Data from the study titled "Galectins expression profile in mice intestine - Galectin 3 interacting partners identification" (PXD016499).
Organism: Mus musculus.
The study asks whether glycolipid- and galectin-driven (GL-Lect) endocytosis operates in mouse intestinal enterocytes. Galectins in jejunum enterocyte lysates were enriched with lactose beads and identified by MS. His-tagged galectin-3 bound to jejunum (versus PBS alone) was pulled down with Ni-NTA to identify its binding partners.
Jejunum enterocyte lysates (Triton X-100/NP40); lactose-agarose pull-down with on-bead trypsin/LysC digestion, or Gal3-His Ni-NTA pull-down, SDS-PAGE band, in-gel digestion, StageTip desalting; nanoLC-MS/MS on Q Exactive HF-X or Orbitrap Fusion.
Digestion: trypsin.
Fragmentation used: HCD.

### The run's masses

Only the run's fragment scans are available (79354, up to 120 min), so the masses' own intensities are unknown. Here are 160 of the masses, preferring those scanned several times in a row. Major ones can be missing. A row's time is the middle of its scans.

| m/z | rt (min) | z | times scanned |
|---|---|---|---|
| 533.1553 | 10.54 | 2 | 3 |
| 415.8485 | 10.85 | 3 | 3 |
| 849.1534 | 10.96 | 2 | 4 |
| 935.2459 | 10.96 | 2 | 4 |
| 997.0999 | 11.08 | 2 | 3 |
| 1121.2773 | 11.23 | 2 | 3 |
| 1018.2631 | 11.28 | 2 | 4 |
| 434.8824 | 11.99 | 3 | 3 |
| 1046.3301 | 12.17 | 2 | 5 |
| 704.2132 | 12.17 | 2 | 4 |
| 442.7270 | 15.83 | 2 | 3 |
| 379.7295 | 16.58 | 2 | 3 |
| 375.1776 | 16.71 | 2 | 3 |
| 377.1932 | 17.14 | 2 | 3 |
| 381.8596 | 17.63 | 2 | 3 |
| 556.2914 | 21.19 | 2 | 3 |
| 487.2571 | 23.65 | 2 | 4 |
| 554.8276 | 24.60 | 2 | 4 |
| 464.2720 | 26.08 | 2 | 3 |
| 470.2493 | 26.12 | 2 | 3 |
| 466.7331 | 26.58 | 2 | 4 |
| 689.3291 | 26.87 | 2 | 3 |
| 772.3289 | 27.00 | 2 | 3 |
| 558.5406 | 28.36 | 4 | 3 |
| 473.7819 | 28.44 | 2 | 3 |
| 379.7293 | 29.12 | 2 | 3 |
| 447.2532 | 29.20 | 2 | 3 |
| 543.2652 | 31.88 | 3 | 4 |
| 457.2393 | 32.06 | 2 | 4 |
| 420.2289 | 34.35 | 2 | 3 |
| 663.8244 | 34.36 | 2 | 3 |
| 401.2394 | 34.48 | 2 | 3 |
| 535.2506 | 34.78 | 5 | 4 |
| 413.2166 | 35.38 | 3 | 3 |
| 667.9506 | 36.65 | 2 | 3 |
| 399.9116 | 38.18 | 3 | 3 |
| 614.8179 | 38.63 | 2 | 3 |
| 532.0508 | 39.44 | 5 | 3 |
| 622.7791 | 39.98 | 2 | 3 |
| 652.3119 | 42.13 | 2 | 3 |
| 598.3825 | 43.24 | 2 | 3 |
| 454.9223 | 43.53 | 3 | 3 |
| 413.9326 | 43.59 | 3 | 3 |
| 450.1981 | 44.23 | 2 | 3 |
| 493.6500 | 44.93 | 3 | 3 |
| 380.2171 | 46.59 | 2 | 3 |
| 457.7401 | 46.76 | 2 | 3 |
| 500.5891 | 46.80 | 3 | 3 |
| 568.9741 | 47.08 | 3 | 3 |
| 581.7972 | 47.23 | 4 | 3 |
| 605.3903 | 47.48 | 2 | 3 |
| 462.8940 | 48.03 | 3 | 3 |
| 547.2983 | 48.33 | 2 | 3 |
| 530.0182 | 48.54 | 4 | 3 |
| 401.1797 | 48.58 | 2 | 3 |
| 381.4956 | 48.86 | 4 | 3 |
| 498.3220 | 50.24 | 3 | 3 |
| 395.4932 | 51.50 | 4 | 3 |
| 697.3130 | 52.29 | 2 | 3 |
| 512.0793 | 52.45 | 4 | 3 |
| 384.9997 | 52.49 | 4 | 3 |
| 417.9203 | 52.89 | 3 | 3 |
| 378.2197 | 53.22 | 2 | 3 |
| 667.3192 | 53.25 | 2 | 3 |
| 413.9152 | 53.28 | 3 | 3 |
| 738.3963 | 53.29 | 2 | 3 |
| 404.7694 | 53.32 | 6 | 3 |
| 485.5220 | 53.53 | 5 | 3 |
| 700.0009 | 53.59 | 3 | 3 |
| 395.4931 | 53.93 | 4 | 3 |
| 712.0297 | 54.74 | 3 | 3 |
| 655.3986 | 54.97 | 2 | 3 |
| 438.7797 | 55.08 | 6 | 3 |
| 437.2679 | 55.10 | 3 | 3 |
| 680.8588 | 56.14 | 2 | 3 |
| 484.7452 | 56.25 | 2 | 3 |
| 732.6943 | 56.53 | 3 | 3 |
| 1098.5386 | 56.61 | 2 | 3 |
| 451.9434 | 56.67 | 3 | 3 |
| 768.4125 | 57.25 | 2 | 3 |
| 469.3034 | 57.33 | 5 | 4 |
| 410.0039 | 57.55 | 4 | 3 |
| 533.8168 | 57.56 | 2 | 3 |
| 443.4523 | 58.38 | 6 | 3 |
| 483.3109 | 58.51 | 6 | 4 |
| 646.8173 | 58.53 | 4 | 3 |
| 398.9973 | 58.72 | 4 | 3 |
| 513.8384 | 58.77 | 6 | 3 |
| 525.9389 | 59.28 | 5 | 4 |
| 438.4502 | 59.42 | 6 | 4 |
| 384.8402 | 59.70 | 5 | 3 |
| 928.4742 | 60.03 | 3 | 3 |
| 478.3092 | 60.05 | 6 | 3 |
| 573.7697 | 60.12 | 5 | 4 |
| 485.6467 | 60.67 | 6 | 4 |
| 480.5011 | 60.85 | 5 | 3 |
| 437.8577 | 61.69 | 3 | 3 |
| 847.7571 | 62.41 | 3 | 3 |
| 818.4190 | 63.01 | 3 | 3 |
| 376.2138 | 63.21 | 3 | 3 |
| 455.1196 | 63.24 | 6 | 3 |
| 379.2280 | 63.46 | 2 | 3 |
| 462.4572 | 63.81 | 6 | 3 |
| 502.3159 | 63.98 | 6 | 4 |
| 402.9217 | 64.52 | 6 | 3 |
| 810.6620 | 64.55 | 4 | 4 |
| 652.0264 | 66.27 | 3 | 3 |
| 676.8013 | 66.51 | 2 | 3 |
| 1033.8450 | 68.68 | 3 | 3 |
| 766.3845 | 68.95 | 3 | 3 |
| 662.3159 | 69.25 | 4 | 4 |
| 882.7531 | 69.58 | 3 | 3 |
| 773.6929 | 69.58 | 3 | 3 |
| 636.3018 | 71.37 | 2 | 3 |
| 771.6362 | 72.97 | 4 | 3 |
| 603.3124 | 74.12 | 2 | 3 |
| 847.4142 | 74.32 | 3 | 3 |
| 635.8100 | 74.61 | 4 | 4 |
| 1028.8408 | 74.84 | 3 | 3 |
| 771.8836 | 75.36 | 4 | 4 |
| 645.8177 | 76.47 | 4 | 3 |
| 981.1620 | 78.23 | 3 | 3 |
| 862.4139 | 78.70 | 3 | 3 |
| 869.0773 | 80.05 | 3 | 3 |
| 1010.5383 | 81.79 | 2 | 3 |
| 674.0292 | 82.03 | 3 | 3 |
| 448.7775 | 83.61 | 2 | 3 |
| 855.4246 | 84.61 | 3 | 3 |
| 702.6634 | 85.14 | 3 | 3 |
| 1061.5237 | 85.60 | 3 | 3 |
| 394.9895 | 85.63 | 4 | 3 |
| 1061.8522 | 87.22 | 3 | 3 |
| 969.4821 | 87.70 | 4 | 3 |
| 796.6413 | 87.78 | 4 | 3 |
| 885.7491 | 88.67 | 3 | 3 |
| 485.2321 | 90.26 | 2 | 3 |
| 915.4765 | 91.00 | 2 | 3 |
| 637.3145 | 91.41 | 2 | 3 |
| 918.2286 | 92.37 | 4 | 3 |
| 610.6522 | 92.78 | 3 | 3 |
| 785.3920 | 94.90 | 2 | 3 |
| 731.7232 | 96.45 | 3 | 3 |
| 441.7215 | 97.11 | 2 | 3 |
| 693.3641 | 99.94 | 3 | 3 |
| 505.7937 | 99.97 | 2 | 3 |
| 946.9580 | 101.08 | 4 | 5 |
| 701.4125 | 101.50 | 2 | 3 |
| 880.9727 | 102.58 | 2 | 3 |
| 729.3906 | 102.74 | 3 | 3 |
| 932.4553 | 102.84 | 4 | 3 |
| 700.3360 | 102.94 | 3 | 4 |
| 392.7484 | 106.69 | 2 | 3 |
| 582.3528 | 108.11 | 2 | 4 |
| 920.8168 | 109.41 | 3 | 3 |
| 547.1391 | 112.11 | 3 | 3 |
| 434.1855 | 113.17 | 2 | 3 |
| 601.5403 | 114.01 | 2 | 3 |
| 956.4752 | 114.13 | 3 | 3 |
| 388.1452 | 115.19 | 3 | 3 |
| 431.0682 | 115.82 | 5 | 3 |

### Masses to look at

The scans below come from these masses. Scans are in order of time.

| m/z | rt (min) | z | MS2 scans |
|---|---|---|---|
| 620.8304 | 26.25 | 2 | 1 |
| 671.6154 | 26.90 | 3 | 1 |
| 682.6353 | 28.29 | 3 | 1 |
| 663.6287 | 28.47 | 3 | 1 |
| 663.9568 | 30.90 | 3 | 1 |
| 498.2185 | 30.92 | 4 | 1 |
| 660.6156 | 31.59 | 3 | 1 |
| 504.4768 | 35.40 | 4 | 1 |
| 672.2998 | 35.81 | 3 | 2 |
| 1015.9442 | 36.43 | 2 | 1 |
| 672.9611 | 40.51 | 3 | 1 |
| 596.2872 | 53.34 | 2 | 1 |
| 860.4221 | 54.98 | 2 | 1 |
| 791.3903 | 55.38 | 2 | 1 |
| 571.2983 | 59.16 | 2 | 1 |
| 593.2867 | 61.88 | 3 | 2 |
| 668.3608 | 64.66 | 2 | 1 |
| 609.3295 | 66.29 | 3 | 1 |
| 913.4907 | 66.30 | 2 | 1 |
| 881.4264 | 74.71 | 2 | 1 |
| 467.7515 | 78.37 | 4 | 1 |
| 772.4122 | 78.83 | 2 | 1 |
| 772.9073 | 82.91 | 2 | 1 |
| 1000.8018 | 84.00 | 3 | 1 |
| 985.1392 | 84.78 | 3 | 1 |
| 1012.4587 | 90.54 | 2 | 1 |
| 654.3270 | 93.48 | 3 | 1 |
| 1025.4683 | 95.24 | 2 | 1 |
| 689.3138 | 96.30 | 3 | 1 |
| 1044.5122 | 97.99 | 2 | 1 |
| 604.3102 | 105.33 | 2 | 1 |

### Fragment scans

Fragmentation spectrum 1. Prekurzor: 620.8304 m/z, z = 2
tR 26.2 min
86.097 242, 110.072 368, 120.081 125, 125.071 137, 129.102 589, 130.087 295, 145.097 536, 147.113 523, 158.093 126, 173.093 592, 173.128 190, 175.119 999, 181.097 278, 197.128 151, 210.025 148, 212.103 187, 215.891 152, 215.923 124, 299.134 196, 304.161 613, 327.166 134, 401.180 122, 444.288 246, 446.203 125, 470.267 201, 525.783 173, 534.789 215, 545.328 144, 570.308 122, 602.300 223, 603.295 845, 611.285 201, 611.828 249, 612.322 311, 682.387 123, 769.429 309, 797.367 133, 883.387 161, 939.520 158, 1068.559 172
Labelled peaks: [(86.097, "Imm-L/I"), (110.072, "Imm-H"), (129.102, "y1-H2O"), (130.087, "y1-NH3"), (145.097, "a2"), (147.113, "y1"), (173.093, "b2"), (444.288, "y4"), (470.267, "y9^2+"), (525.783, "y10-H2O^2+"), (534.789, "y10^2+"), (545.328, "y5"), (570.308, "y11^2+"), (611.828, "precursor-H2O^2+"), (612.322, "precursor-NH3^2+"), (682.387, "y6"), (769.429, "y7"), (797.367, "b8"), (939.520, "y9"), (1068.559, "y10")]
Best candidate: TAEGLSHTPTVK (0.99)

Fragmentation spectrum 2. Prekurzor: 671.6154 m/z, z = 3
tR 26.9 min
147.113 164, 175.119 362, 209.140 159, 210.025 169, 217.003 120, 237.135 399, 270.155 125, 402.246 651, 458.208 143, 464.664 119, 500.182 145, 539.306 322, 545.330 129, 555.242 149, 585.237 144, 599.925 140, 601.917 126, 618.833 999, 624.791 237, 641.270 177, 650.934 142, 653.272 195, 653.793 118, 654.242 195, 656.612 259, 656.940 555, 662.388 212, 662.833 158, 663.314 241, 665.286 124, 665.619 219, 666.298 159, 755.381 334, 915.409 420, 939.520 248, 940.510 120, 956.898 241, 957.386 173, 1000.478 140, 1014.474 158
Labelled peaks: [(175.119, "y1"), (270.155, "y4^2+"), (402.246, "y3"), (458.208, "y7^2+"), (464.664, "b7^2+"), (500.182, "b8^2+"), (539.306, "y4"), (624.791, "y10^2+"), (665.619, "precursor-H2O^3+"), (755.381, "y6"), (915.409, "y7"), (957.386, "y15^2+"), (1014.474, "y8")]
Best candidate: VDC(cam)TQHYAVC(cam)SEHQVR, carrying an aluminium ion in place of three protons (+23.958 Da) at an undetermined site (0.90)

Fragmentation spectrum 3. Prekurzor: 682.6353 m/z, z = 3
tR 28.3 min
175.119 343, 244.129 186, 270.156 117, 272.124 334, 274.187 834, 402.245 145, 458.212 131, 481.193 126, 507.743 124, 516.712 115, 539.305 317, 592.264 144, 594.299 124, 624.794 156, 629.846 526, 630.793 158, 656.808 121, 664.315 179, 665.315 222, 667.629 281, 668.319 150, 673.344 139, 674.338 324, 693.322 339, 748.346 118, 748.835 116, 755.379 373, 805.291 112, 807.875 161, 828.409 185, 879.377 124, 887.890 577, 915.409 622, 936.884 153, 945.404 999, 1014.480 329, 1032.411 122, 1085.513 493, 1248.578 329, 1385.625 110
Compared with scan 2, this peptide measures about 33.06 Da heavier. The peaks in common include scan 2's y3, y4, y4^2+, y6, y7, y7^2+, y8 and y10^2+. Shifted by that mass, divided by the ion's charge: scan 2's b7^2+ to 481.193, b8^2+ to 516.712.
Labelled peaks: [(175.119, "y1"), (244.129, "a2"), (270.156, "y4^2+"), (272.124, "b2"), (274.187, "y2"), (402.245, "y3"), (458.212, "y7^2+"), (481.193, "b7^2+"), (507.743, "y8^2+"), (516.712, "b8^2+"), (539.305, "y4"), (592.264, "y14^3+"), (624.794, "y10^2+"), (693.322, "y11^2+"), (748.346, "y12-H2O^2+"), (748.835, "y12-NH3^2+"), (755.379, "y6"), (807.875, "y13^2+"), (879.377, "y14-NH3^2+"), (887.890, "y14^2+"), (915.409, "y7"), (936.884, "y15-NH3^2+"), (945.404, "y15^2+"), (1014.480, "y8"), (1032.411, "b8"), (1085.513, "y9"), (1248.578, "y10"), (1385.625, "y11")]
Best candidate: (cam)-VDC(cam)TQHYAVC(cam)SEHQVR (0.75); anything else (0.25)

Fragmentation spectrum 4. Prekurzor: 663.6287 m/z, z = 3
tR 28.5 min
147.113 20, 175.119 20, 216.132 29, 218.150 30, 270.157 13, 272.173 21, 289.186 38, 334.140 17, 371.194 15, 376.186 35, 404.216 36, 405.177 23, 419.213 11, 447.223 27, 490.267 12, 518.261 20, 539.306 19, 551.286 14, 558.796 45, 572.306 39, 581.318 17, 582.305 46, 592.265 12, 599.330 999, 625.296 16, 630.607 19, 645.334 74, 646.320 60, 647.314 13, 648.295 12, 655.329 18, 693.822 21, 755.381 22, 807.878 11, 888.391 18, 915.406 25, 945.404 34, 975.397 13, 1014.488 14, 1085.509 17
Relative to scan 2, the neutral mass is about 23.96 Da lighter. Shared peaks include scan 2's y1, y4, y4^2+, y6, y7 and y8. Moved by the same mass, divided by the ion's charge: that scan's y15^2+ to 945.404.
Labelled peaks: [(175.119, "y1"), (270.157, "y4^2+"), (539.306, "y4"), (592.265, "y14^3+"), (630.607, "y15^3+"), (755.381, "y6"), (807.878, "y13^2+"), (915.406, "y7"), (945.404, "y15^2+"), (975.397, "b8"), (1014.488, "y8"), (1085.509, "y9")]
Best candidate: VDC(cam)TQHYAVC(cam)SEHQVR (0.90)

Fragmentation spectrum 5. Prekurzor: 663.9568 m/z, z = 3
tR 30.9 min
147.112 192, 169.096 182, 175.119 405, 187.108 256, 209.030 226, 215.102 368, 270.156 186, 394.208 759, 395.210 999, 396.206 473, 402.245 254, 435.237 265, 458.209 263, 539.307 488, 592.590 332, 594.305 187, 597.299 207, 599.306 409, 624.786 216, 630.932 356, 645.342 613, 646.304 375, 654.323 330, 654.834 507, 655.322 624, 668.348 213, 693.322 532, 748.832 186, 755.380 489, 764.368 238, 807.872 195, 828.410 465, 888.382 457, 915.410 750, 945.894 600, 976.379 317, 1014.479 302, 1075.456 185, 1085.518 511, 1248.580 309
Against scan 4, this peptide measures about 0.98 Da heavier. Recurring here: scan 4's y1, y4, y4^2+, y6, y7, y8 and y9. Moved by the same mass, divided by the ion's charge: that scan's b8 to 976.379, y14^3+ to 592.590, y15^2+ to 945.894, y15^3+ to 630.932.
Labelled peaks: [(175.119, "y1"), (187.108, "a2"), (215.102, "b2"), (270.156, "y4^2+"), (402.245, "y3"), (458.209, "y7^2+"), (539.307, "y4"), (592.590, "y14^3+"), (624.786, "y10^2+"), (630.932, "y15^3+"), (668.348, "y5"), (693.322, "y11^2+"), (748.832, "y12-H2O^2+"), (755.380, "y6"), (888.382, "y14^2+"), (915.410, "y7"), (945.894, "y15^2+"), (976.379, "b8"), (1014.479, "y8"), (1075.456, "b9"), (1085.518, "y9"), (1248.580, "y10")]
Best candidate: VDC(cam)TQ(deam)HYAVC(cam)SEHQVR (0.95)

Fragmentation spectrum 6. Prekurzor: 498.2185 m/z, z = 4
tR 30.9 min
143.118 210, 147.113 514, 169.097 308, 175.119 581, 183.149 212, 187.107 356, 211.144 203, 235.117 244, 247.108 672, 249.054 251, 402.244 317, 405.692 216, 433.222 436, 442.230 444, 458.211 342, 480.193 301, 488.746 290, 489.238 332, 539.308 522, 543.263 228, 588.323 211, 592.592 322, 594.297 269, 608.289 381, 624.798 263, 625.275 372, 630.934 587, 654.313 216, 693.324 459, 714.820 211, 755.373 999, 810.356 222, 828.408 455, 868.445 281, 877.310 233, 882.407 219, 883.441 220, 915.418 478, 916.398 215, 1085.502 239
Same neutral mass as scan 5, at another charge and at about the same time. Recurring here: that scan's y6, y7, y7^2+, y9, y10^2+, y11^2+, y14^3+ and y15^3+.
Labelled peaks: [(175.119, "y1"), (187.107, "a2"), (402.244, "y3"), (458.211, "y7^2+"), (539.308, "y4"), (543.263, "y9^2+"), (592.592, "y14^3+"), (624.798, "y10^2+"), (630.934, "y15^3+"), (693.324, "y11^2+"), (755.373, "y6"), (915.418, "y7"), (1085.502, "y9")]
Best candidate: VDC(cam)TQ(deam)HYAVC(cam)SEHQVR (0.90)

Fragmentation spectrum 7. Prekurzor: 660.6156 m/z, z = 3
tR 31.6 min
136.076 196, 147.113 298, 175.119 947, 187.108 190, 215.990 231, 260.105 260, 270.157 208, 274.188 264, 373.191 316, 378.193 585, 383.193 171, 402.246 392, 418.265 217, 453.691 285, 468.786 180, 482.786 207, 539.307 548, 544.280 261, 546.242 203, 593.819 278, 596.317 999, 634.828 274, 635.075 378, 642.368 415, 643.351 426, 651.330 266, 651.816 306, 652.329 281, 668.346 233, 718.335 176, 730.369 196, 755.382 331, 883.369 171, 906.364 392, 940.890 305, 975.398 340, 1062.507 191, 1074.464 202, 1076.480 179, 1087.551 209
Against scan 4, this peptide measures about 9.04 Da lighter. Shared peaks include that scan's b8, y1, y4, y4^2+ and y6. Moved by the same mass, divided by the ion's charge: that scan's y7 to 906.364, y9 to 1076.480, y15^2+ to 940.890.
Labelled peaks: [(136.076, "Imm-Y"), (175.119, "y1"), (187.108, "a2"), (270.157, "y4^2+"), (274.188, "y2"), (378.193, "y6^2+"), (402.246, "y3"), (453.691, "y7^2+"), (539.307, "y4"), (651.330, "y5-NH3"), (668.346, "y5"), (755.382, "y6"), (883.369, "y14^2+"), (906.364, "y7"), (940.890, "y15^2+"), (975.398, "b8"), (1074.464, "b9"), (1076.480, "y9")]
Best candidate: VDC(cam)TQHYAVC(triox)SEHQVR (0.90)

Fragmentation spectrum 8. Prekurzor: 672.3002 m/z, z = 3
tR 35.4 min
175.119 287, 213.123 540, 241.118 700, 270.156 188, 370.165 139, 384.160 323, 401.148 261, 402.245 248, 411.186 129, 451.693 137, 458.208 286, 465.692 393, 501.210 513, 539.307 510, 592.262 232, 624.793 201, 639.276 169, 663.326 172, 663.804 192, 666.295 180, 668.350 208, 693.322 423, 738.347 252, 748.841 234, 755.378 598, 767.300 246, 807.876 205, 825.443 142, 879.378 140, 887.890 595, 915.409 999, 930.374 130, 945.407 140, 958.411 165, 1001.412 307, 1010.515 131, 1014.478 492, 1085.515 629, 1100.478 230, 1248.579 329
Compared with scan 4, this peptide measures about 26.01 Da heavier. The peaks in common include scan 4's y4^2+, y6, y7, y8, y9, y13^2+, y14^3+ and y15^2+. Shifted by that mass: that scan's b8 to 1001.412.
Labelled peaks: [(175.119, "y1"), (213.123, "a2"), (241.118, "b2"), (270.156, "y4^2+"), (384.160, "b6^2+"), (401.148, "b3"), (402.245, "y3"), (458.208, "y7^2+"), (465.692, "b7^2+"), (501.210, "b8^2+"), (539.307, "y4"), (592.262, "y14^3+"), (624.793, "y10^2+"), (666.295, "precursor-H2O^3+"), (668.350, "y5"), (693.322, "y11^2+"), (738.347, "y6-NH3"), (748.841, "y12-NH3^2+"), (755.378, "y6"), (807.876, "y13^2+"), (879.378, "y14-NH3^2+"), (887.890, "y14^2+"), (915.409, "y7"), (930.374, "b7"), (945.407, "y15^2+"), (1001.412, "b8"), (1014.478, "y8"), (1085.515, "y9"), (1100.478, "b9"), (1248.579, "y10")]
Best candidate: (+26)-VDC(cam)TQHYAVC(cam)SEHQVR (0.60); anything else (0.40)

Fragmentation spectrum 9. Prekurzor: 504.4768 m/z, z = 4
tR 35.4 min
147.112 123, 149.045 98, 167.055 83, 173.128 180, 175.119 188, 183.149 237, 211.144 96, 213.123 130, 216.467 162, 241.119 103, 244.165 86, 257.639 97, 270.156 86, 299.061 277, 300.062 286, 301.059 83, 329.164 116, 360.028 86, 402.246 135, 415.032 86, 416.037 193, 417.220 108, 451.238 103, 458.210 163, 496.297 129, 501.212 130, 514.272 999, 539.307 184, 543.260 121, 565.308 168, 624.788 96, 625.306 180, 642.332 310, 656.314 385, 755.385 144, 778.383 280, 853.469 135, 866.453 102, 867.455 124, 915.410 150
Compared with scan 4, the neutral mass is about 26.01 Da heavier. Shared peaks include that scan's y1, y4, y4^2+, y6 and y7.
Labelled peaks: [(175.119, "y1"), (213.123, "a2"), (241.119, "b2"), (270.156, "y4^2+"), (402.246, "y3"), (458.210, "y7^2+"), (501.212, "b8^2+"), (539.307, "y4"), (543.260, "y9^2+"), (624.788, "y10^2+"), (755.385, "y6"), (915.410, "y7")]
Best candidate: (+26)-VDC(cam)TQHYAVC(cam)SEHQVR (0.85); anything else (0.15)

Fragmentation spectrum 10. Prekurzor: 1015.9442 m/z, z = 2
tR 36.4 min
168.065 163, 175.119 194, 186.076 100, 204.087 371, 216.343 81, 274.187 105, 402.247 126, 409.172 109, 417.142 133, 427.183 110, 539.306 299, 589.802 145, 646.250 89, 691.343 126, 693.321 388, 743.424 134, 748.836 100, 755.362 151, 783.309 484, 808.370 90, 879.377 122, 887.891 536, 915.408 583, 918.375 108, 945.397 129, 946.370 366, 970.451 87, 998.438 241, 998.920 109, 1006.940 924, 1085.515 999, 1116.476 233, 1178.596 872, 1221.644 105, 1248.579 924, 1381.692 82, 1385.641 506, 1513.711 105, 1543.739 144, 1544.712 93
Against scan 4, this peptide measures about 42.01 Da heavier. Shared peaks include that scan's y1, y4, y7, y9 and y15^2+.
Labelled peaks: [(175.119, "y1"), (274.187, "y2"), (402.247, "y3"), (417.142, "b3"), (539.306, "y4"), (646.250, "b5"), (693.321, "y11^2+"), (748.836, "y12-NH3^2+"), (783.309, "b6"), (879.377, "y14-NH3^2+"), (887.891, "y14^2+"), (915.408, "y7"), (918.375, "a7"), (945.397, "y15^2+"), (946.370, "b7"), (1006.940, "precursor-H2O^2+"), (1085.515, "y9"), (1116.476, "b9"), (1248.579, "y10"), (1385.641, "y11"), (1513.711, "y12")]
Best candidate: (ac)-VDC(cam)TQHYAVC(cam)SEHQVR (0.85); anything else (0.15)

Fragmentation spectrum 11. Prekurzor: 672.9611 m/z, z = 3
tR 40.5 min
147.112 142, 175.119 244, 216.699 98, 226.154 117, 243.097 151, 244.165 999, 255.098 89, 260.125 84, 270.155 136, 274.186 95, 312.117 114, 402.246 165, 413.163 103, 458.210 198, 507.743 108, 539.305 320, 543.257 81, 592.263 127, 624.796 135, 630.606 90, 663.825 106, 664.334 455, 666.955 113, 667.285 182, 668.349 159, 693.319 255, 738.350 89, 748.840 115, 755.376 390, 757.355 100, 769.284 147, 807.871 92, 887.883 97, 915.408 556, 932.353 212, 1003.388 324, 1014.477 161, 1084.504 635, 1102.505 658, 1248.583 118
Compared with scan 4, the neutral mass is about 28.00 Da heavier. Shared peaks include scan 4's y4, y4^2+, y6, y7, y8, y13^2+, y14^3+ and y15^3+. Shifted by that mass: scan 4's b8 to 1003.388.
Labelled peaks: [(175.119, "y1"), (243.097, "b2"), (270.155, "y4^2+"), (274.186, "y2"), (402.246, "y3"), (458.210, "y7^2+"), (507.743, "y8^2+"), (539.305, "y4"), (543.257, "y9^2+"), (592.263, "y14^3+"), (624.796, "y10^2+"), (630.606, "y15^3+"), (666.955, "precursor-H2O^3+"), (667.285, "precursor-NH3^3+"), (668.349, "y5"), (693.319, "y11^2+"), (738.350, "y6-NH3"), (748.840, "y12-NH3^2+"), (755.376, "y6"), (757.355, "y12^2+"), (769.284, "b6"), (807.871, "y13^2+"), (887.883, "y14^2+"), (915.408, "y7"), (932.353, "b7"), (1003.388, "b8"), (1014.477, "y8"), (1248.583, "y10")]
Best candidate: (fo)-VDC(cam)TQHYAVC(cam)SEHQVR (0.85); anything else (0.15)

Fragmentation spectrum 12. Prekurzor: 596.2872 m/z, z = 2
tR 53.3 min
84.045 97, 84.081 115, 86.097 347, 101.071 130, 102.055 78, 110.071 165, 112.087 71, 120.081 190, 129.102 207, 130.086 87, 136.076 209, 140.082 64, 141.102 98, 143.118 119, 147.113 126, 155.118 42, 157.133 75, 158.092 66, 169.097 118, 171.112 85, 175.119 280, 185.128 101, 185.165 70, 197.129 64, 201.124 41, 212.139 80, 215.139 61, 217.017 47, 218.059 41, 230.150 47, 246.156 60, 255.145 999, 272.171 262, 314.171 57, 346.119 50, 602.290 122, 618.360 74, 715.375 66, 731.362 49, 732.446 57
Labelled peaks: [(84.045, "Imm-E-H2O"), (86.097, "Imm-L/I"), (102.055, "Imm-E"), (112.087, "Imm-R-NH3"), (136.076, "Imm-Y"), (141.102, "a2"), (158.092, "y1-NH3"), (169.097, "b2"), (175.119, "y1"), (246.156, "y2"), (314.171, "int AEL"), (731.362, "y7")]
Best candidate: (+26)-AAYEAELGDAR (0.35); anything else (0.65)

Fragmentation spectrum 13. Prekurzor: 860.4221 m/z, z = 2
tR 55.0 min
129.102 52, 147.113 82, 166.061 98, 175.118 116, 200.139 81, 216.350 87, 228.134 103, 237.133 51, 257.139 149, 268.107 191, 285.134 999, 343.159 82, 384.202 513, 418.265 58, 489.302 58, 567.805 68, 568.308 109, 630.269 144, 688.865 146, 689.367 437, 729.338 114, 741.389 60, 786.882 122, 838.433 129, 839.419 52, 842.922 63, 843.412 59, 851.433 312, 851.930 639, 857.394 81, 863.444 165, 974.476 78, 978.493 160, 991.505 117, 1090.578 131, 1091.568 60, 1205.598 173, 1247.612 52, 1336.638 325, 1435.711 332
Labelled peaks: [(129.102, "y1-H2O"), (147.113, "y1"), (200.139, "int VQ-CO"), (228.134, "int VQ"), (237.133, "int HV"), (257.139, "a2"), (285.134, "b2"), (343.159, "int DVQ"), (384.202, "b3"), (418.265, "y4"), (489.302, "y5"), (630.269, "b5"), (729.338, "b6"), (786.882, "y15^2+"), (857.394, "b7"), (863.444, "y9"), (974.476, "y10-NH3"), (991.505, "y10"), (1090.578, "y11"), (1205.598, "y12"), (1336.638, "y13"), (1435.711, "y14")]
Best candidate: FHVMDVQGSTEASAIK (0.99)

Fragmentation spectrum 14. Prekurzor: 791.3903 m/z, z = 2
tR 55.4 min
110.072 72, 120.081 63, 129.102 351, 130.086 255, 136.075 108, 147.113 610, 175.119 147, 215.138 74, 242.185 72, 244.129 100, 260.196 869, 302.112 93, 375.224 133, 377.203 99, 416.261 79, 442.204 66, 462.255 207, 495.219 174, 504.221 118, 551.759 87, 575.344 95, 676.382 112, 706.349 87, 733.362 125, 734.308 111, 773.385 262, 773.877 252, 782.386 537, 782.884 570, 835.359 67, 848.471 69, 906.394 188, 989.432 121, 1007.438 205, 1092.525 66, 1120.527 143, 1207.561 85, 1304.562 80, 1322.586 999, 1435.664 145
Labelled peaks: [(129.102, "y1-H2O"), (130.086, "y1-NH3"), (136.075, "Imm-Y"), (147.113, "y1"), (215.138, "int TL"), (242.185, "y2-H2O"), (260.196, "y2"), (375.224, "y3"), (442.204, "b3"), (462.255, "y4"), (495.219, "b8-H2O^2+"), (504.221, "b8^2+"), (551.759, "b9-H2O^2+"), (575.344, "y5"), (676.382, "y6"), (706.349, "y12^2+"), (734.308, "b5"), (782.386, "precursor-H2O^2+"), (782.884, "precursor-NH3^2+"), (835.359, "b6"), (848.471, "y8"), (906.394, "b7"), (989.432, "b8-H2O"), (1007.438, "b8"), (1092.525, "a9"), (1120.527, "b9"), (1207.561, "b10"), (1304.562, "b11-H2O"), (1322.586, "b11"), (1435.664, "b12")]
Best candidate: (ac)-QRDYETATLSDIK (0.80); anything else (0.20)

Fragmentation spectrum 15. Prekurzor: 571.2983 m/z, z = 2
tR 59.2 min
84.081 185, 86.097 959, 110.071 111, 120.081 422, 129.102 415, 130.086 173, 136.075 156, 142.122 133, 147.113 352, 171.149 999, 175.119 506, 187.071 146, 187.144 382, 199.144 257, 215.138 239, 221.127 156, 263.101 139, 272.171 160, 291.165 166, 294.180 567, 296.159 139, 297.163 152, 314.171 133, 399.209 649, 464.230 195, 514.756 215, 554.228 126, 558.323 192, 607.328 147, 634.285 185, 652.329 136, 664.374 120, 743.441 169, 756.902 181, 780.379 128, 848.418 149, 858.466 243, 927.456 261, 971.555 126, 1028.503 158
Labelled peaks: [(84.081, "Imm-K-NH3"), (86.097, "Imm-L/I"), (120.081, "Imm-F"), (129.102, "y1-H2O"), (130.086, "y1-NH3"), (147.113, "y1"), (187.144, "a2"), (215.138, "b2"), (263.101, "int DF"), (294.180, "y2"), (464.230, "y7^2+"), (514.756, "y8^2+"), (652.329, "y5"), (848.418, "b7"), (927.456, "y7"), (1028.503, "y8")]
Best candidate: ITFQDKDFK (0.99)

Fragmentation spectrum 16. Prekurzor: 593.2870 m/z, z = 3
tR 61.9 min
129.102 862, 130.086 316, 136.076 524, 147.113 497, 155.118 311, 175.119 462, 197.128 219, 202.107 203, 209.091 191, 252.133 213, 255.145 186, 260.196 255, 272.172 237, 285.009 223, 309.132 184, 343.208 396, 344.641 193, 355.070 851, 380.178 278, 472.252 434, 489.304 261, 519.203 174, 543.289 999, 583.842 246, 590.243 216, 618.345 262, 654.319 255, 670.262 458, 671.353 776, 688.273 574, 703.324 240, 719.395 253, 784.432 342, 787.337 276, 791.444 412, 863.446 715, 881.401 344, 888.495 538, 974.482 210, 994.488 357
Compared with scan 13, this peptide measures about 58.01 Da heavier. Recurring here: scan 13's y1, y5 and y9. Moved by the same mass: scan 13's b5 to 688.273, b6 to 787.337.
Labelled peaks: [(129.102, "y1-H2O"), (130.086, "y1-NH3"), (147.113, "y1"), (260.196, "y2"), (309.132, "b2-H2O"), (344.641, "b5^2+"), (489.304, "y5"), (618.345, "y6"), (670.262, "b5-H2O"), (688.273, "b5"), (719.395, "y7"), (787.337, "b6"), (863.446, "y9"), (974.482, "y10-NH3")]
Best candidate: (ac)-FHVM(ox)DVQGSTEASAIK (0.80); anything else (0.20)

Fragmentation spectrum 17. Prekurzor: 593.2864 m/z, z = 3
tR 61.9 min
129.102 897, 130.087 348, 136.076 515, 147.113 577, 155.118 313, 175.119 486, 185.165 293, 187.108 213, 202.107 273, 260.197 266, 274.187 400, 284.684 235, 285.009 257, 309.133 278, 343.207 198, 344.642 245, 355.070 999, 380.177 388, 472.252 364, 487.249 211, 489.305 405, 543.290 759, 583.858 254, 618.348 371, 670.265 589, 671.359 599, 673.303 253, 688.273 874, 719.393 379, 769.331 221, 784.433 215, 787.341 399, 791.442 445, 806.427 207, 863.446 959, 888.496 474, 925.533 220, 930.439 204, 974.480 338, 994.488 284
Against scan 13, this peptide measures about 58.01 Da heavier. Recurring here: that scan's y1, y5 and y9. Shifted by that mass: that scan's b5 to 688.273, b6 to 787.341.
Labelled peaks: [(129.102, "y1-H2O"), (130.087, "y1-NH3"), (147.113, "y1"), (260.197, "y2"), (309.133, "b2-H2O"), (344.642, "b5^2+"), (487.249, "y10-H2O^2+"), (489.305, "y5"), (618.348, "y6"), (670.265, "b5-H2O"), (688.273, "b5"), (719.393, "y7"), (769.331, "b6-H2O"), (787.341, "b6"), (806.427, "y8"), (863.446, "y9"), (974.480, "y10-NH3")]
Best candidate: (ac)-FHVM(ox)DVQGSTEASAIK (0.80); anything else (0.20)

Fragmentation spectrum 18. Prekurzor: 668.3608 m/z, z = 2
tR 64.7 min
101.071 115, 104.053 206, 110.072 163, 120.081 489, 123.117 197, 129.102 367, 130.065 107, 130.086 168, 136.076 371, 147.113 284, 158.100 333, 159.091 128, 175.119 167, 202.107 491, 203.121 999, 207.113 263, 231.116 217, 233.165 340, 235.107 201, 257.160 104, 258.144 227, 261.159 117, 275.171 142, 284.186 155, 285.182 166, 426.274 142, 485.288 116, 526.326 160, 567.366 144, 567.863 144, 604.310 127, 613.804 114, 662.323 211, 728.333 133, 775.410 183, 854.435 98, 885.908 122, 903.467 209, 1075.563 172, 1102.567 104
Labelled peaks: [(101.071, "Imm-Q"), (120.081, "Imm-F"), (129.102, "y1-H2O"), (130.086, "y1-NH3"), (147.113, "y1"), (233.165, "a2"), (257.160, "y2-H2O"), (258.144, "y2-NH3"), (261.159, "b2"), (275.171, "y2"), (1075.563, "y9")]
Best candidate: FLDDLKTLDQK (0.90)
Another precursor seems to contribute: AYAQQLTEWAR [z=2] - y1 175.119, b2 235.107, y5 662.323, y6 775.410, y7 903.467, y9 1102.567

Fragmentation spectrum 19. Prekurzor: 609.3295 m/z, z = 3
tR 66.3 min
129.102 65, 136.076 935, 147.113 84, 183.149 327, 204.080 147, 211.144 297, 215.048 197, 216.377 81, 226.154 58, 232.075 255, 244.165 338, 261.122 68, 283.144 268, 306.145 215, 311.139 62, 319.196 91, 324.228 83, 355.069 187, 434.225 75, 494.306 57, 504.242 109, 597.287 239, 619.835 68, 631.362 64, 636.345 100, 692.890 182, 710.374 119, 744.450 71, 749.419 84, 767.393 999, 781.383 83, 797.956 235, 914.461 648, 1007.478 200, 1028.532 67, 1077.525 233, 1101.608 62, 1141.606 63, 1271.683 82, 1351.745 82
Labelled peaks: [(129.102, "y1-H2O"), (147.113, "y1"), (204.080, "a2"), (226.154, "y2-H2O"), (232.075, "b2"), (244.165, "y2"), (324.228, "int PLL"), (494.306, "y4"), (631.362, "y5"), (636.345, "y11^2+"), (692.890, "y12^2+"), (744.450, "y6"), (797.956, "y14^2+"), (1271.683, "y11")]
Best candidate: AC(cam)PLLANDNILHHLPK (0.99)

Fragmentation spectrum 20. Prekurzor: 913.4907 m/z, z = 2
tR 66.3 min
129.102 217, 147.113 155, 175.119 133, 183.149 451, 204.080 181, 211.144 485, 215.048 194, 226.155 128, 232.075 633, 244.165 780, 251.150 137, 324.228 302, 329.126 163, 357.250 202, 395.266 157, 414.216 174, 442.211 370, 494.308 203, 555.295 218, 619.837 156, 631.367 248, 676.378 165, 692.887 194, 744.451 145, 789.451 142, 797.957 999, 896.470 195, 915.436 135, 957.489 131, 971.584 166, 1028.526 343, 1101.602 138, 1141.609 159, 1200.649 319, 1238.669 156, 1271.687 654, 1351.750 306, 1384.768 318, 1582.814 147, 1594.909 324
Same neutral mass as scan 19, in a different charge state and at about the same time. Recurring here: scan 19's y1, y2, y4, y5, y6, y11, y12^2+ and y14^2+.
Labelled peaks: [(129.102, "y1-H2O"), (147.113, "y1"), (183.149, "int PL-CO"), (204.080, "a2"), (211.144, "int PL"), (226.155, "y2-H2O"), (232.075, "b2"), (244.165, "y2"), (251.150, "int LH"), (324.228, "int PLL"), (329.126, "b3"), (357.250, "y3"), (395.266, "int PLLA"), (414.216, "a4"), (442.211, "b4"), (494.308, "y4"), (555.295, "b5"), (631.367, "y5"), (692.887, "y12^2+"), (744.451, "y6"), (789.451, "y14-NH3^2+"), (797.957, "y14^2+"), (971.584, "y8"), (1200.649, "y10"), (1271.687, "y11"), (1384.768, "y12"), (1582.814, "b14"), (1594.909, "y14")]
Best candidate: AC(cam)PLLANDNILHHLPK (0.99)

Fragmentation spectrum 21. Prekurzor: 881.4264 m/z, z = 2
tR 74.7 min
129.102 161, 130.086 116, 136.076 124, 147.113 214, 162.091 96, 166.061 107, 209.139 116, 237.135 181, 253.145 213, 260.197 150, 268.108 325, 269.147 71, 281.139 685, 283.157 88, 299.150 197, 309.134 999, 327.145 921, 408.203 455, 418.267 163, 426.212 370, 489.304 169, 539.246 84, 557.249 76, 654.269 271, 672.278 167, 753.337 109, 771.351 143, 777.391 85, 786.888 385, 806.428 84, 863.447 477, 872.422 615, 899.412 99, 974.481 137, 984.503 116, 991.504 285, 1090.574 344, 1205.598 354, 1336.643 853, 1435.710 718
Against scan 13, this peptide measures about 42.01 Da heavier. The peaks in common include that scan's y5, y9, y10, y11, y12, y13, y14 and y15^2+. Moved by the same mass: that scan's b2 to 327.145, b3 to 426.212, b5 to 672.278, b6 to 771.351, b7 to 899.412.
Labelled peaks: [(129.102, "y1-H2O"), (130.086, "y1-NH3"), (147.113, "y1"), (162.091, "a1"), (209.139, "int HV-CO"), (237.135, "int HV"), (260.197, "y2"), (299.150, "a2"), (309.134, "b2-H2O"), (327.145, "b2"), (408.203, "b3-H2O"), (418.267, "y4"), (426.212, "b3"), (489.304, "y5"), (539.246, "b4-H2O"), (557.249, "b4"), (654.269, "b5-H2O"), (672.278, "b5"), (753.337, "b6-H2O"), (771.351, "b6"), (786.888, "y15^2+"), (806.428, "y8"), (863.447, "y9"), (872.422, "precursor-H2O^2+"), (899.412, "b7"), (974.481, "y10-NH3"), (991.504, "y10"), (1090.574, "y11"), (1205.598, "y12"), (1336.643, "y13"), (1435.710, "y14")]
Best candidate: (ac)-FHVMDVQGSTEASAIK (0.85); anything else (0.15)

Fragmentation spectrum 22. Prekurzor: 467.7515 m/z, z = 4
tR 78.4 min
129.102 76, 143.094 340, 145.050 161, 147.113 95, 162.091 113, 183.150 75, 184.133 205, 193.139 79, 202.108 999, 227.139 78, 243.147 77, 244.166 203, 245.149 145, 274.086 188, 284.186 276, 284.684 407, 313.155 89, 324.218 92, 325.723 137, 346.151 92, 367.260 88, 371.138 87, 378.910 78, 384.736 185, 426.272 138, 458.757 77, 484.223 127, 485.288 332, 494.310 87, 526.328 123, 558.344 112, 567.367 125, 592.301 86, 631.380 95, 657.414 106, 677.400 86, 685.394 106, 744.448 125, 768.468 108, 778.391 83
Relative to scan 20, this peptide measures about 42.01 Da heavier. Recurring here: scan 20's y1, y2, y4 and y6. Shifted by that mass: scan 20's b2 to 274.086, b3 to 371.138, b4 to 484.223.
Labelled peaks: [(129.102, "y1-H2O"), (147.113, "y1"), (227.139, "y2-NH3"), (244.166, "y2"), (274.086, "b2"), (371.138, "b3"), (484.223, "b4"), (494.310, "y4"), (744.448, "y6")]
Best candidate: (ac)-AC(cam)PLLANDNILHHLPK (0.90)

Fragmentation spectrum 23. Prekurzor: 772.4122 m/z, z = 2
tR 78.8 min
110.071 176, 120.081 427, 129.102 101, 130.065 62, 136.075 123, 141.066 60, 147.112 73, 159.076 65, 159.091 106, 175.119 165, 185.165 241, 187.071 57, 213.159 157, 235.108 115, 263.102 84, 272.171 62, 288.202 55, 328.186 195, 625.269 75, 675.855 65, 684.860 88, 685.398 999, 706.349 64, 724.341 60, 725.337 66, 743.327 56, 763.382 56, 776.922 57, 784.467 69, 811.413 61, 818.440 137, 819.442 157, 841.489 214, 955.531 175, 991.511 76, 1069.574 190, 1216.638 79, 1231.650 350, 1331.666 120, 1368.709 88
Labelled peaks: [(120.081, "Imm-F"), (175.119, "y1"), (185.165, "a2"), (213.159, "b2"), (235.108, "int DF-CO"), (263.102, "int DF"), (288.202, "y2"), (328.186, "b3"), (685.398, "y6"), (743.327, "b7-NH3"), (784.467, "y7"), (841.489, "y8"), (955.531, "y9"), (1069.574, "y10"), (1216.638, "y11"), (1331.666, "y12")]
Best candidate: VLDFNNGVPNSVLR (0.99)

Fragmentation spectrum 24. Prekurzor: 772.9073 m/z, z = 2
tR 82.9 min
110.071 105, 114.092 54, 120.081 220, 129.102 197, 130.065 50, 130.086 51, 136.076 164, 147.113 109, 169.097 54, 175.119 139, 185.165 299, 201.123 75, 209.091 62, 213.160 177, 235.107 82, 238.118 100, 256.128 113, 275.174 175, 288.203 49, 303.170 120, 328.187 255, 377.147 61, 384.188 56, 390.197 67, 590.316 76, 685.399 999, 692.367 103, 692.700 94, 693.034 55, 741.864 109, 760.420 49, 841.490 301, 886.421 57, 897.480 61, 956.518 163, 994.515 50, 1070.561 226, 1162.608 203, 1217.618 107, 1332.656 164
Relative to scan 23, the neutral mass is about 0.99 Da heavier. The peaks in common include that scan's b2, b3, y1, y2, y6 and y8. Moved by the same mass: that scan's y9 to 956.518, y10 to 1070.561, y11 to 1217.618, y12 to 1332.656.
Labelled peaks: [(120.081, "Imm-F"), (175.119, "y1"), (185.165, "a2"), (213.160, "b2"), (288.203, "y2"), (328.187, "b3"), (377.147, "int DFN"), (685.399, "y6"), (841.490, "y8"), (956.518, "y9"), (1070.561, "y10"), (1217.618, "y11"), (1332.656, "y12")]
Best candidate: VLDFNN(deam)GVPNSVLR (0.99)

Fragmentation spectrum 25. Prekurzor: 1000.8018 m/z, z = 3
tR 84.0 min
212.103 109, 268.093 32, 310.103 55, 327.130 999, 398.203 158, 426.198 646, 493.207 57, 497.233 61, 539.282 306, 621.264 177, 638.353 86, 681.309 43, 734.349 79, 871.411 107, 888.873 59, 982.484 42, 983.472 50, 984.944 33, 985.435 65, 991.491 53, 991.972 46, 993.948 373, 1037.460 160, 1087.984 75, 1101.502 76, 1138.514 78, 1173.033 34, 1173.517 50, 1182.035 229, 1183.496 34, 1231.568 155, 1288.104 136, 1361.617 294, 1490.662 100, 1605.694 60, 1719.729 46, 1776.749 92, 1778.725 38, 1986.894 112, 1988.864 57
Labelled peaks: [(212.103, "b2"), (310.103, "b3-NH3"), (327.130, "b3"), (398.203, "a4"), (426.198, "b4"), (493.207, "y4"), (497.233, "int PLGND"), (539.282, "b5"), (621.264, "y6"), (638.353, "b6"), (681.309, "y12^2+"), (734.349, "y7"), (871.411, "y8"), (888.873, "y16^2+"), (984.944, "y18-H2O^2+"), (985.435, "y18-NH3^2+"), (993.948, "y18^2+"), (1037.460, "y19^2+"), (1087.984, "y20^2+"), (1101.502, "y10"), (1138.514, "y21^2+"), (1173.033, "y22-H2O^2+"), (1173.517, "y22-NH3^2+"), (1182.035, "y22^2+"), (1231.568, "y23^2+"), (1288.104, "y24^2+"), (1361.617, "y12"), (1490.662, "y13"), (1605.694, "y14"), (1719.729, "y15"), (1776.749, "y16"), (1986.894, "y18")]
Best candidate: (+26)-NADVLVSTTSPLGNDEPYTEHIGAC(cam)GEK (0.90)

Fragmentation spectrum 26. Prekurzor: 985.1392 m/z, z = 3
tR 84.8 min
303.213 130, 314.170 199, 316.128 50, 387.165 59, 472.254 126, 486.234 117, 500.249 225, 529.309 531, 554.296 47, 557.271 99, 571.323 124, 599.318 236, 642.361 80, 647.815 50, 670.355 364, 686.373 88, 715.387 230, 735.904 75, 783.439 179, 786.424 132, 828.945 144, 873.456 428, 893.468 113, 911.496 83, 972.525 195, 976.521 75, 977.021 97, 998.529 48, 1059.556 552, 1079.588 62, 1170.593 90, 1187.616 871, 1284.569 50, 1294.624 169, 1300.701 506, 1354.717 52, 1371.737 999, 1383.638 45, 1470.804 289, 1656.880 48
Labelled peaks: [(647.815, "y10^2+"), (1284.569, "b13"), (1294.624, "y10"), (1383.638, "b14")]
Best candidate: GSAVIHTDEASSEVLYPNYQSC(cam)WVLK (0.60); anything else (0.40)
Another precursor seems to contribute: LAEWVAIQSVSAWPEKR [z=2] - y2 303.213, b3 314.170, b4 500.249, y4 529.309, b5 599.318, b6 670.355, y5 715.387, b7 783.439, y6 786.424, y7 873.456, b8 911.496, y8 972.525, b9 998.529, y9 1059.556, y10 1187.616, y11 1300.701, y12 1371.737, y13 1470.804, y14 1656.880

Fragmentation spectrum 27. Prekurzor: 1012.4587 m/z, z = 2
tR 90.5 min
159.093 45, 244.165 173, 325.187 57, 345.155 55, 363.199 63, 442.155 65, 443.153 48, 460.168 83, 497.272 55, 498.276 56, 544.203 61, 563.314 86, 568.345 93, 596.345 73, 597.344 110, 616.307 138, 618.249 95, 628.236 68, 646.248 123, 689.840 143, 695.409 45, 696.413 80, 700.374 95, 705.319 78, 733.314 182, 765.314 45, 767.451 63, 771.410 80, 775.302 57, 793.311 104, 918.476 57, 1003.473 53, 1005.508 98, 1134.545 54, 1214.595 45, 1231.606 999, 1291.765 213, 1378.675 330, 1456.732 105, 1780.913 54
Labelled peaks: [(159.093, "Imm-W"), (345.155, "int TGW"), (363.199, "y3"), (442.155, "b5-H2O"), (460.168, "b5"), (563.314, "y5"), (616.307, "y11^2+"), (618.249, "a6"), (628.236, "b6-H2O"), (646.248, "b6"), (689.840, "y12^2+"), (700.374, "y6"), (771.410, "y7"), (775.302, "b7-H2O"), (793.311, "b7"), (918.476, "y8"), (1005.508, "y9"), (1134.545, "y10"), (1231.606, "y11"), (1378.675, "y12")]
Best candidate: DGETGWFPESFAHSITSR (0.99)

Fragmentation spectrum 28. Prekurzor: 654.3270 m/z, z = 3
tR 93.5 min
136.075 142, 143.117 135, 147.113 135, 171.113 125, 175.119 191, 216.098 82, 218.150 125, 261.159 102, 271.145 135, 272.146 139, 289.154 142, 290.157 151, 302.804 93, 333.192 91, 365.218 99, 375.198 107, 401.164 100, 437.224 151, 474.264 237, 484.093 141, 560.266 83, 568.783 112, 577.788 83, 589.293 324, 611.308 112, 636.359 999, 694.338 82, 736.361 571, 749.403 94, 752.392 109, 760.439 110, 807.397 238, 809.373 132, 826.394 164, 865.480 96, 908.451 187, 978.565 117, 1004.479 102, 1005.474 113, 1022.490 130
Labelled peaks: [(143.117, "a1"), (171.113, "b1"), (175.119, "y1"), (216.098, "int TN"), (375.198, "y3"), (401.164, "b3"), (474.264, "y4"), (568.783, "b10-H2O^2+"), (577.788, "b10^2+"), (589.293, "y5"), (611.308, "b5"), (694.338, "b6-H2O"), (736.361, "y6"), (807.397, "y7"), (809.373, "b7-NH3"), (826.394, "b7"), (908.451, "y8"), (1004.479, "y9-H2O"), (1005.474, "y9-H2O isotope"), (1022.490, "y9")]
Best candidate: (ac)-KDDPLTNLNTAFDVAER (0.90)

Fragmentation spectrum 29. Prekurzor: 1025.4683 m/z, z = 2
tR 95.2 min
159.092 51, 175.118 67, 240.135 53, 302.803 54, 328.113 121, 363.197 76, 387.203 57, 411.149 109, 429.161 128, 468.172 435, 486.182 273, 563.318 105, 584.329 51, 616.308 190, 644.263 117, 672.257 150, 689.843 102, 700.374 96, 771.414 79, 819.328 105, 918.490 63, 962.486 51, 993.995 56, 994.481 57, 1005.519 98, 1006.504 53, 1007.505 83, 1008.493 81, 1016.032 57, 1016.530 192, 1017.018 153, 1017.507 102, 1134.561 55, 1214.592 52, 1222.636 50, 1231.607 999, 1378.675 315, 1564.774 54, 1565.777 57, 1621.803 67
Against scan 27, this peptide measures about 26.02 Da heavier. Shared peaks include scan 27's y7, y8, y9, y10, y11, y11^2+, y12 and y12^2+. Moved by the same mass: scan 27's b5 to 486.182, b6 to 672.257, b7 to 819.328.
Labelled peaks: [(159.092, "Imm-W"), (175.118, "y1"), (328.113, "b3"), (363.197, "y3"), (411.149, "b4-H2O"), (429.161, "b4"), (468.172, "b5-H2O"), (486.182, "b5"), (563.318, "y5"), (616.308, "y11^2+"), (672.257, "b6"), (689.843, "y12^2+"), (700.374, "y6"), (771.414, "y7"), (819.328, "b7"), (918.490, "y8"), (1005.519, "y9"), (1134.561, "y10"), (1214.592, "y11-NH3"), (1231.607, "y11"), (1378.675, "y12"), (1564.774, "y13"), (1565.777, "y13 isotope"), (1621.803, "y14")]
Best candidate: (+26)-DGETGWFPESFAHSITSR (0.90)

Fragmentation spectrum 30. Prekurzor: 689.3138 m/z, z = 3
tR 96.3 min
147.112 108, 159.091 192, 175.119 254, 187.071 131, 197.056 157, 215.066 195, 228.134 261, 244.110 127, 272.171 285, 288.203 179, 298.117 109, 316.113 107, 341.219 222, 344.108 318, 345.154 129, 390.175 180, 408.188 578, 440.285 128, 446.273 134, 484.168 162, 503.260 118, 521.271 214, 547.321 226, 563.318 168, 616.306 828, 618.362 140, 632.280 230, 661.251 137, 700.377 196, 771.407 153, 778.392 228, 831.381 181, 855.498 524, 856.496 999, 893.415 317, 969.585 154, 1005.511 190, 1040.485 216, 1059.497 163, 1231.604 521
Labelled peaks: [(159.091, "Imm-W"), (175.119, "y1"), (187.071, "a2"), (197.056, "b2-H2O"), (215.066, "b2"), (316.113, "a3"), (344.108, "b3"), (345.154, "int TGW"), (484.168, "b5-H2O"), (503.260, "y9^2+"), (563.318, "y5"), (616.306, "y11^2+"), (700.377, "y6"), (771.407, "y7"), (1005.511, "y9"), (1231.604, "y11")]
Best candidate: (ac)-DGETGWFPESFAHSITSR (0.35); anything else (0.65)

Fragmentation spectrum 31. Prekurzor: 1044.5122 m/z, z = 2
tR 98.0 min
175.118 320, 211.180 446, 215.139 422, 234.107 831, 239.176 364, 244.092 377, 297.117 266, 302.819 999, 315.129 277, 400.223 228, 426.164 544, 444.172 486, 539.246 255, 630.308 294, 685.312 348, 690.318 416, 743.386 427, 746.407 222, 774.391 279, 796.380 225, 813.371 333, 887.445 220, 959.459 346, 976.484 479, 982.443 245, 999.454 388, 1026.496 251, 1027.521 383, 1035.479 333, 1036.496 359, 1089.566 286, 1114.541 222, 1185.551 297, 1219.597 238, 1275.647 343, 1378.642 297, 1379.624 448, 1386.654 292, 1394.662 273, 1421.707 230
Labelled peaks: [(215.139, "int IT"), (234.107, "y2"), (244.092, "int NE"), (297.117, "b3-H2O"), (315.129, "b3"), (400.223, "y4-H2O"), (426.164, "b4-H2O"), (444.172, "b4"), (539.246, "b5-H2O"), (685.312, "b6"), (746.407, "y7"), (813.371, "b7"), (887.445, "y15^2+"), (959.459, "y9-NH3"), (976.484, "y9"), (982.443, "b8-NH3"), (999.454, "b8"), (1089.566, "y10"), (1275.647, "y11")]
Best candidate: EANELQQWITEKEAALTN (0.90)

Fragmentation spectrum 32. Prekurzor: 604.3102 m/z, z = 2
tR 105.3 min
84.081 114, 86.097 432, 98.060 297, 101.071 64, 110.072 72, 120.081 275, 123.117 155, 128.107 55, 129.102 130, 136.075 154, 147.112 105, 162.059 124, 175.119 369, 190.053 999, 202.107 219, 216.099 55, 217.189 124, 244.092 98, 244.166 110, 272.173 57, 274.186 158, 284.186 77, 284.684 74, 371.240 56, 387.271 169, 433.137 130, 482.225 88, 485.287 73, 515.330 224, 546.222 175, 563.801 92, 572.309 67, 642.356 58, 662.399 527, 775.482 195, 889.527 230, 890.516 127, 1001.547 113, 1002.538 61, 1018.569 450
Labelled peaks: [(86.097, "Imm-L/I"), (101.071, "Imm-Q"), (120.081, "Imm-F"), (162.059, "a1"), (175.119, "y1"), (190.053, "b1"), (216.099, "int EN-CO"), (244.092, "int EN"), (274.186, "y2"), (387.271, "y3"), (433.137, "b3"), (482.225, "b4-CH4SO"), (515.330, "y4"), (546.222, "b4"), (572.309, "precursor-CH4SO^2+"), (662.399, "y5"), (775.482, "y6"), (889.527, "y7"), (1001.547, "y8-NH3"), (1018.569, "y8")]
Best candidate: (ac)-M(ox)ENLFQLVR (0.99)

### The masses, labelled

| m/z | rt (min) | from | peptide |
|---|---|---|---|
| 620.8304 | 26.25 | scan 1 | TAEGLSHTPTVK |
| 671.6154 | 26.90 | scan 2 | VDC(cam)TQHYAVC(cam)SEHQVR + an aluminium ion in place of three protons (+23.958 Da) (site open) |
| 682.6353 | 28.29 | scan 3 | (cam)-VDC(cam)TQHYAVC(cam)SEHQVR (uncertain) |
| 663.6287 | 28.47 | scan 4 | VDC(cam)TQHYAVC(cam)SEHQVR |
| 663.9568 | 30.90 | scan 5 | VDC(cam)TQ(deam)HYAVC(cam)SEHQVR |
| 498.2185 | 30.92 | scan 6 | VDC(cam)TQ(deam)HYAVC(cam)SEHQVR |
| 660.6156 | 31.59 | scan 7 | VDC(cam)TQHYAVC(triox)SEHQVR |
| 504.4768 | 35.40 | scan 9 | (+26)-VDC(cam)TQHYAVC(cam)SEHQVR |
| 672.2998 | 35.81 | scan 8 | (+26)-VDC(cam)TQHYAVC(cam)SEHQVR (uncertain) |
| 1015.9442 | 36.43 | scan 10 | (ac)-VDC(cam)TQHYAVC(cam)SEHQVR |
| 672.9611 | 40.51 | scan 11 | (fo)-VDC(cam)TQHYAVC(cam)SEHQVR |
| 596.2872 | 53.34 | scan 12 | (+26)-AAYEAELGDAR (only a guess) |
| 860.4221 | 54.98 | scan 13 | FHVMDVQGSTEASAIK |
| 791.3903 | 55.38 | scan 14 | (ac)-QRDYETATLSDIK (uncertain) |
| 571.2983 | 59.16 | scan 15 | ITFQDKDFK |
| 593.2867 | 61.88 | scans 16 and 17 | (ac)-FHVM(ox)DVQGSTEASAIK (uncertain) |
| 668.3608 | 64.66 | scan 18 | FLDDLKTLDQK |
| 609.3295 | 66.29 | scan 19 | AC(cam)PLLANDNILHHLPK |
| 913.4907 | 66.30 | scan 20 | AC(cam)PLLANDNILHHLPK |
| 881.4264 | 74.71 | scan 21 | (ac)-FHVMDVQGSTEASAIK |
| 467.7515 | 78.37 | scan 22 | (ac)-AC(cam)PLLANDNILHHLPK |
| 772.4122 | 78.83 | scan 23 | VLDFNNGVPNSVLR |
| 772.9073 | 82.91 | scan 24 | VLDFNN(deam)GVPNSVLR |
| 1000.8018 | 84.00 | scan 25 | (+26)-NADVLVSTTSPLGNDEPYTEHIGAC(cam)GEK |
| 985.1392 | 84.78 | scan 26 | GSAVIHTDEASSEVLYPNYQSC(cam)WVLK (uncertain) |
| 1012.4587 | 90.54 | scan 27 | DGETGWFPESFAHSITSR |
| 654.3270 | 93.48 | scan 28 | (ac)-KDDPLTNLNTAFDVAER |
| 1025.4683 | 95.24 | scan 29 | (+26)-DGETGWFPESFAHSITSR |
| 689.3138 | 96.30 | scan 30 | (ac)-DGETGWFPESFAHSITSR (only a guess) |
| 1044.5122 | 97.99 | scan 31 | EANELQQWITEKEAALTN |
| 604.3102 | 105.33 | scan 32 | (ac)-M(ox)ENLFQLVR |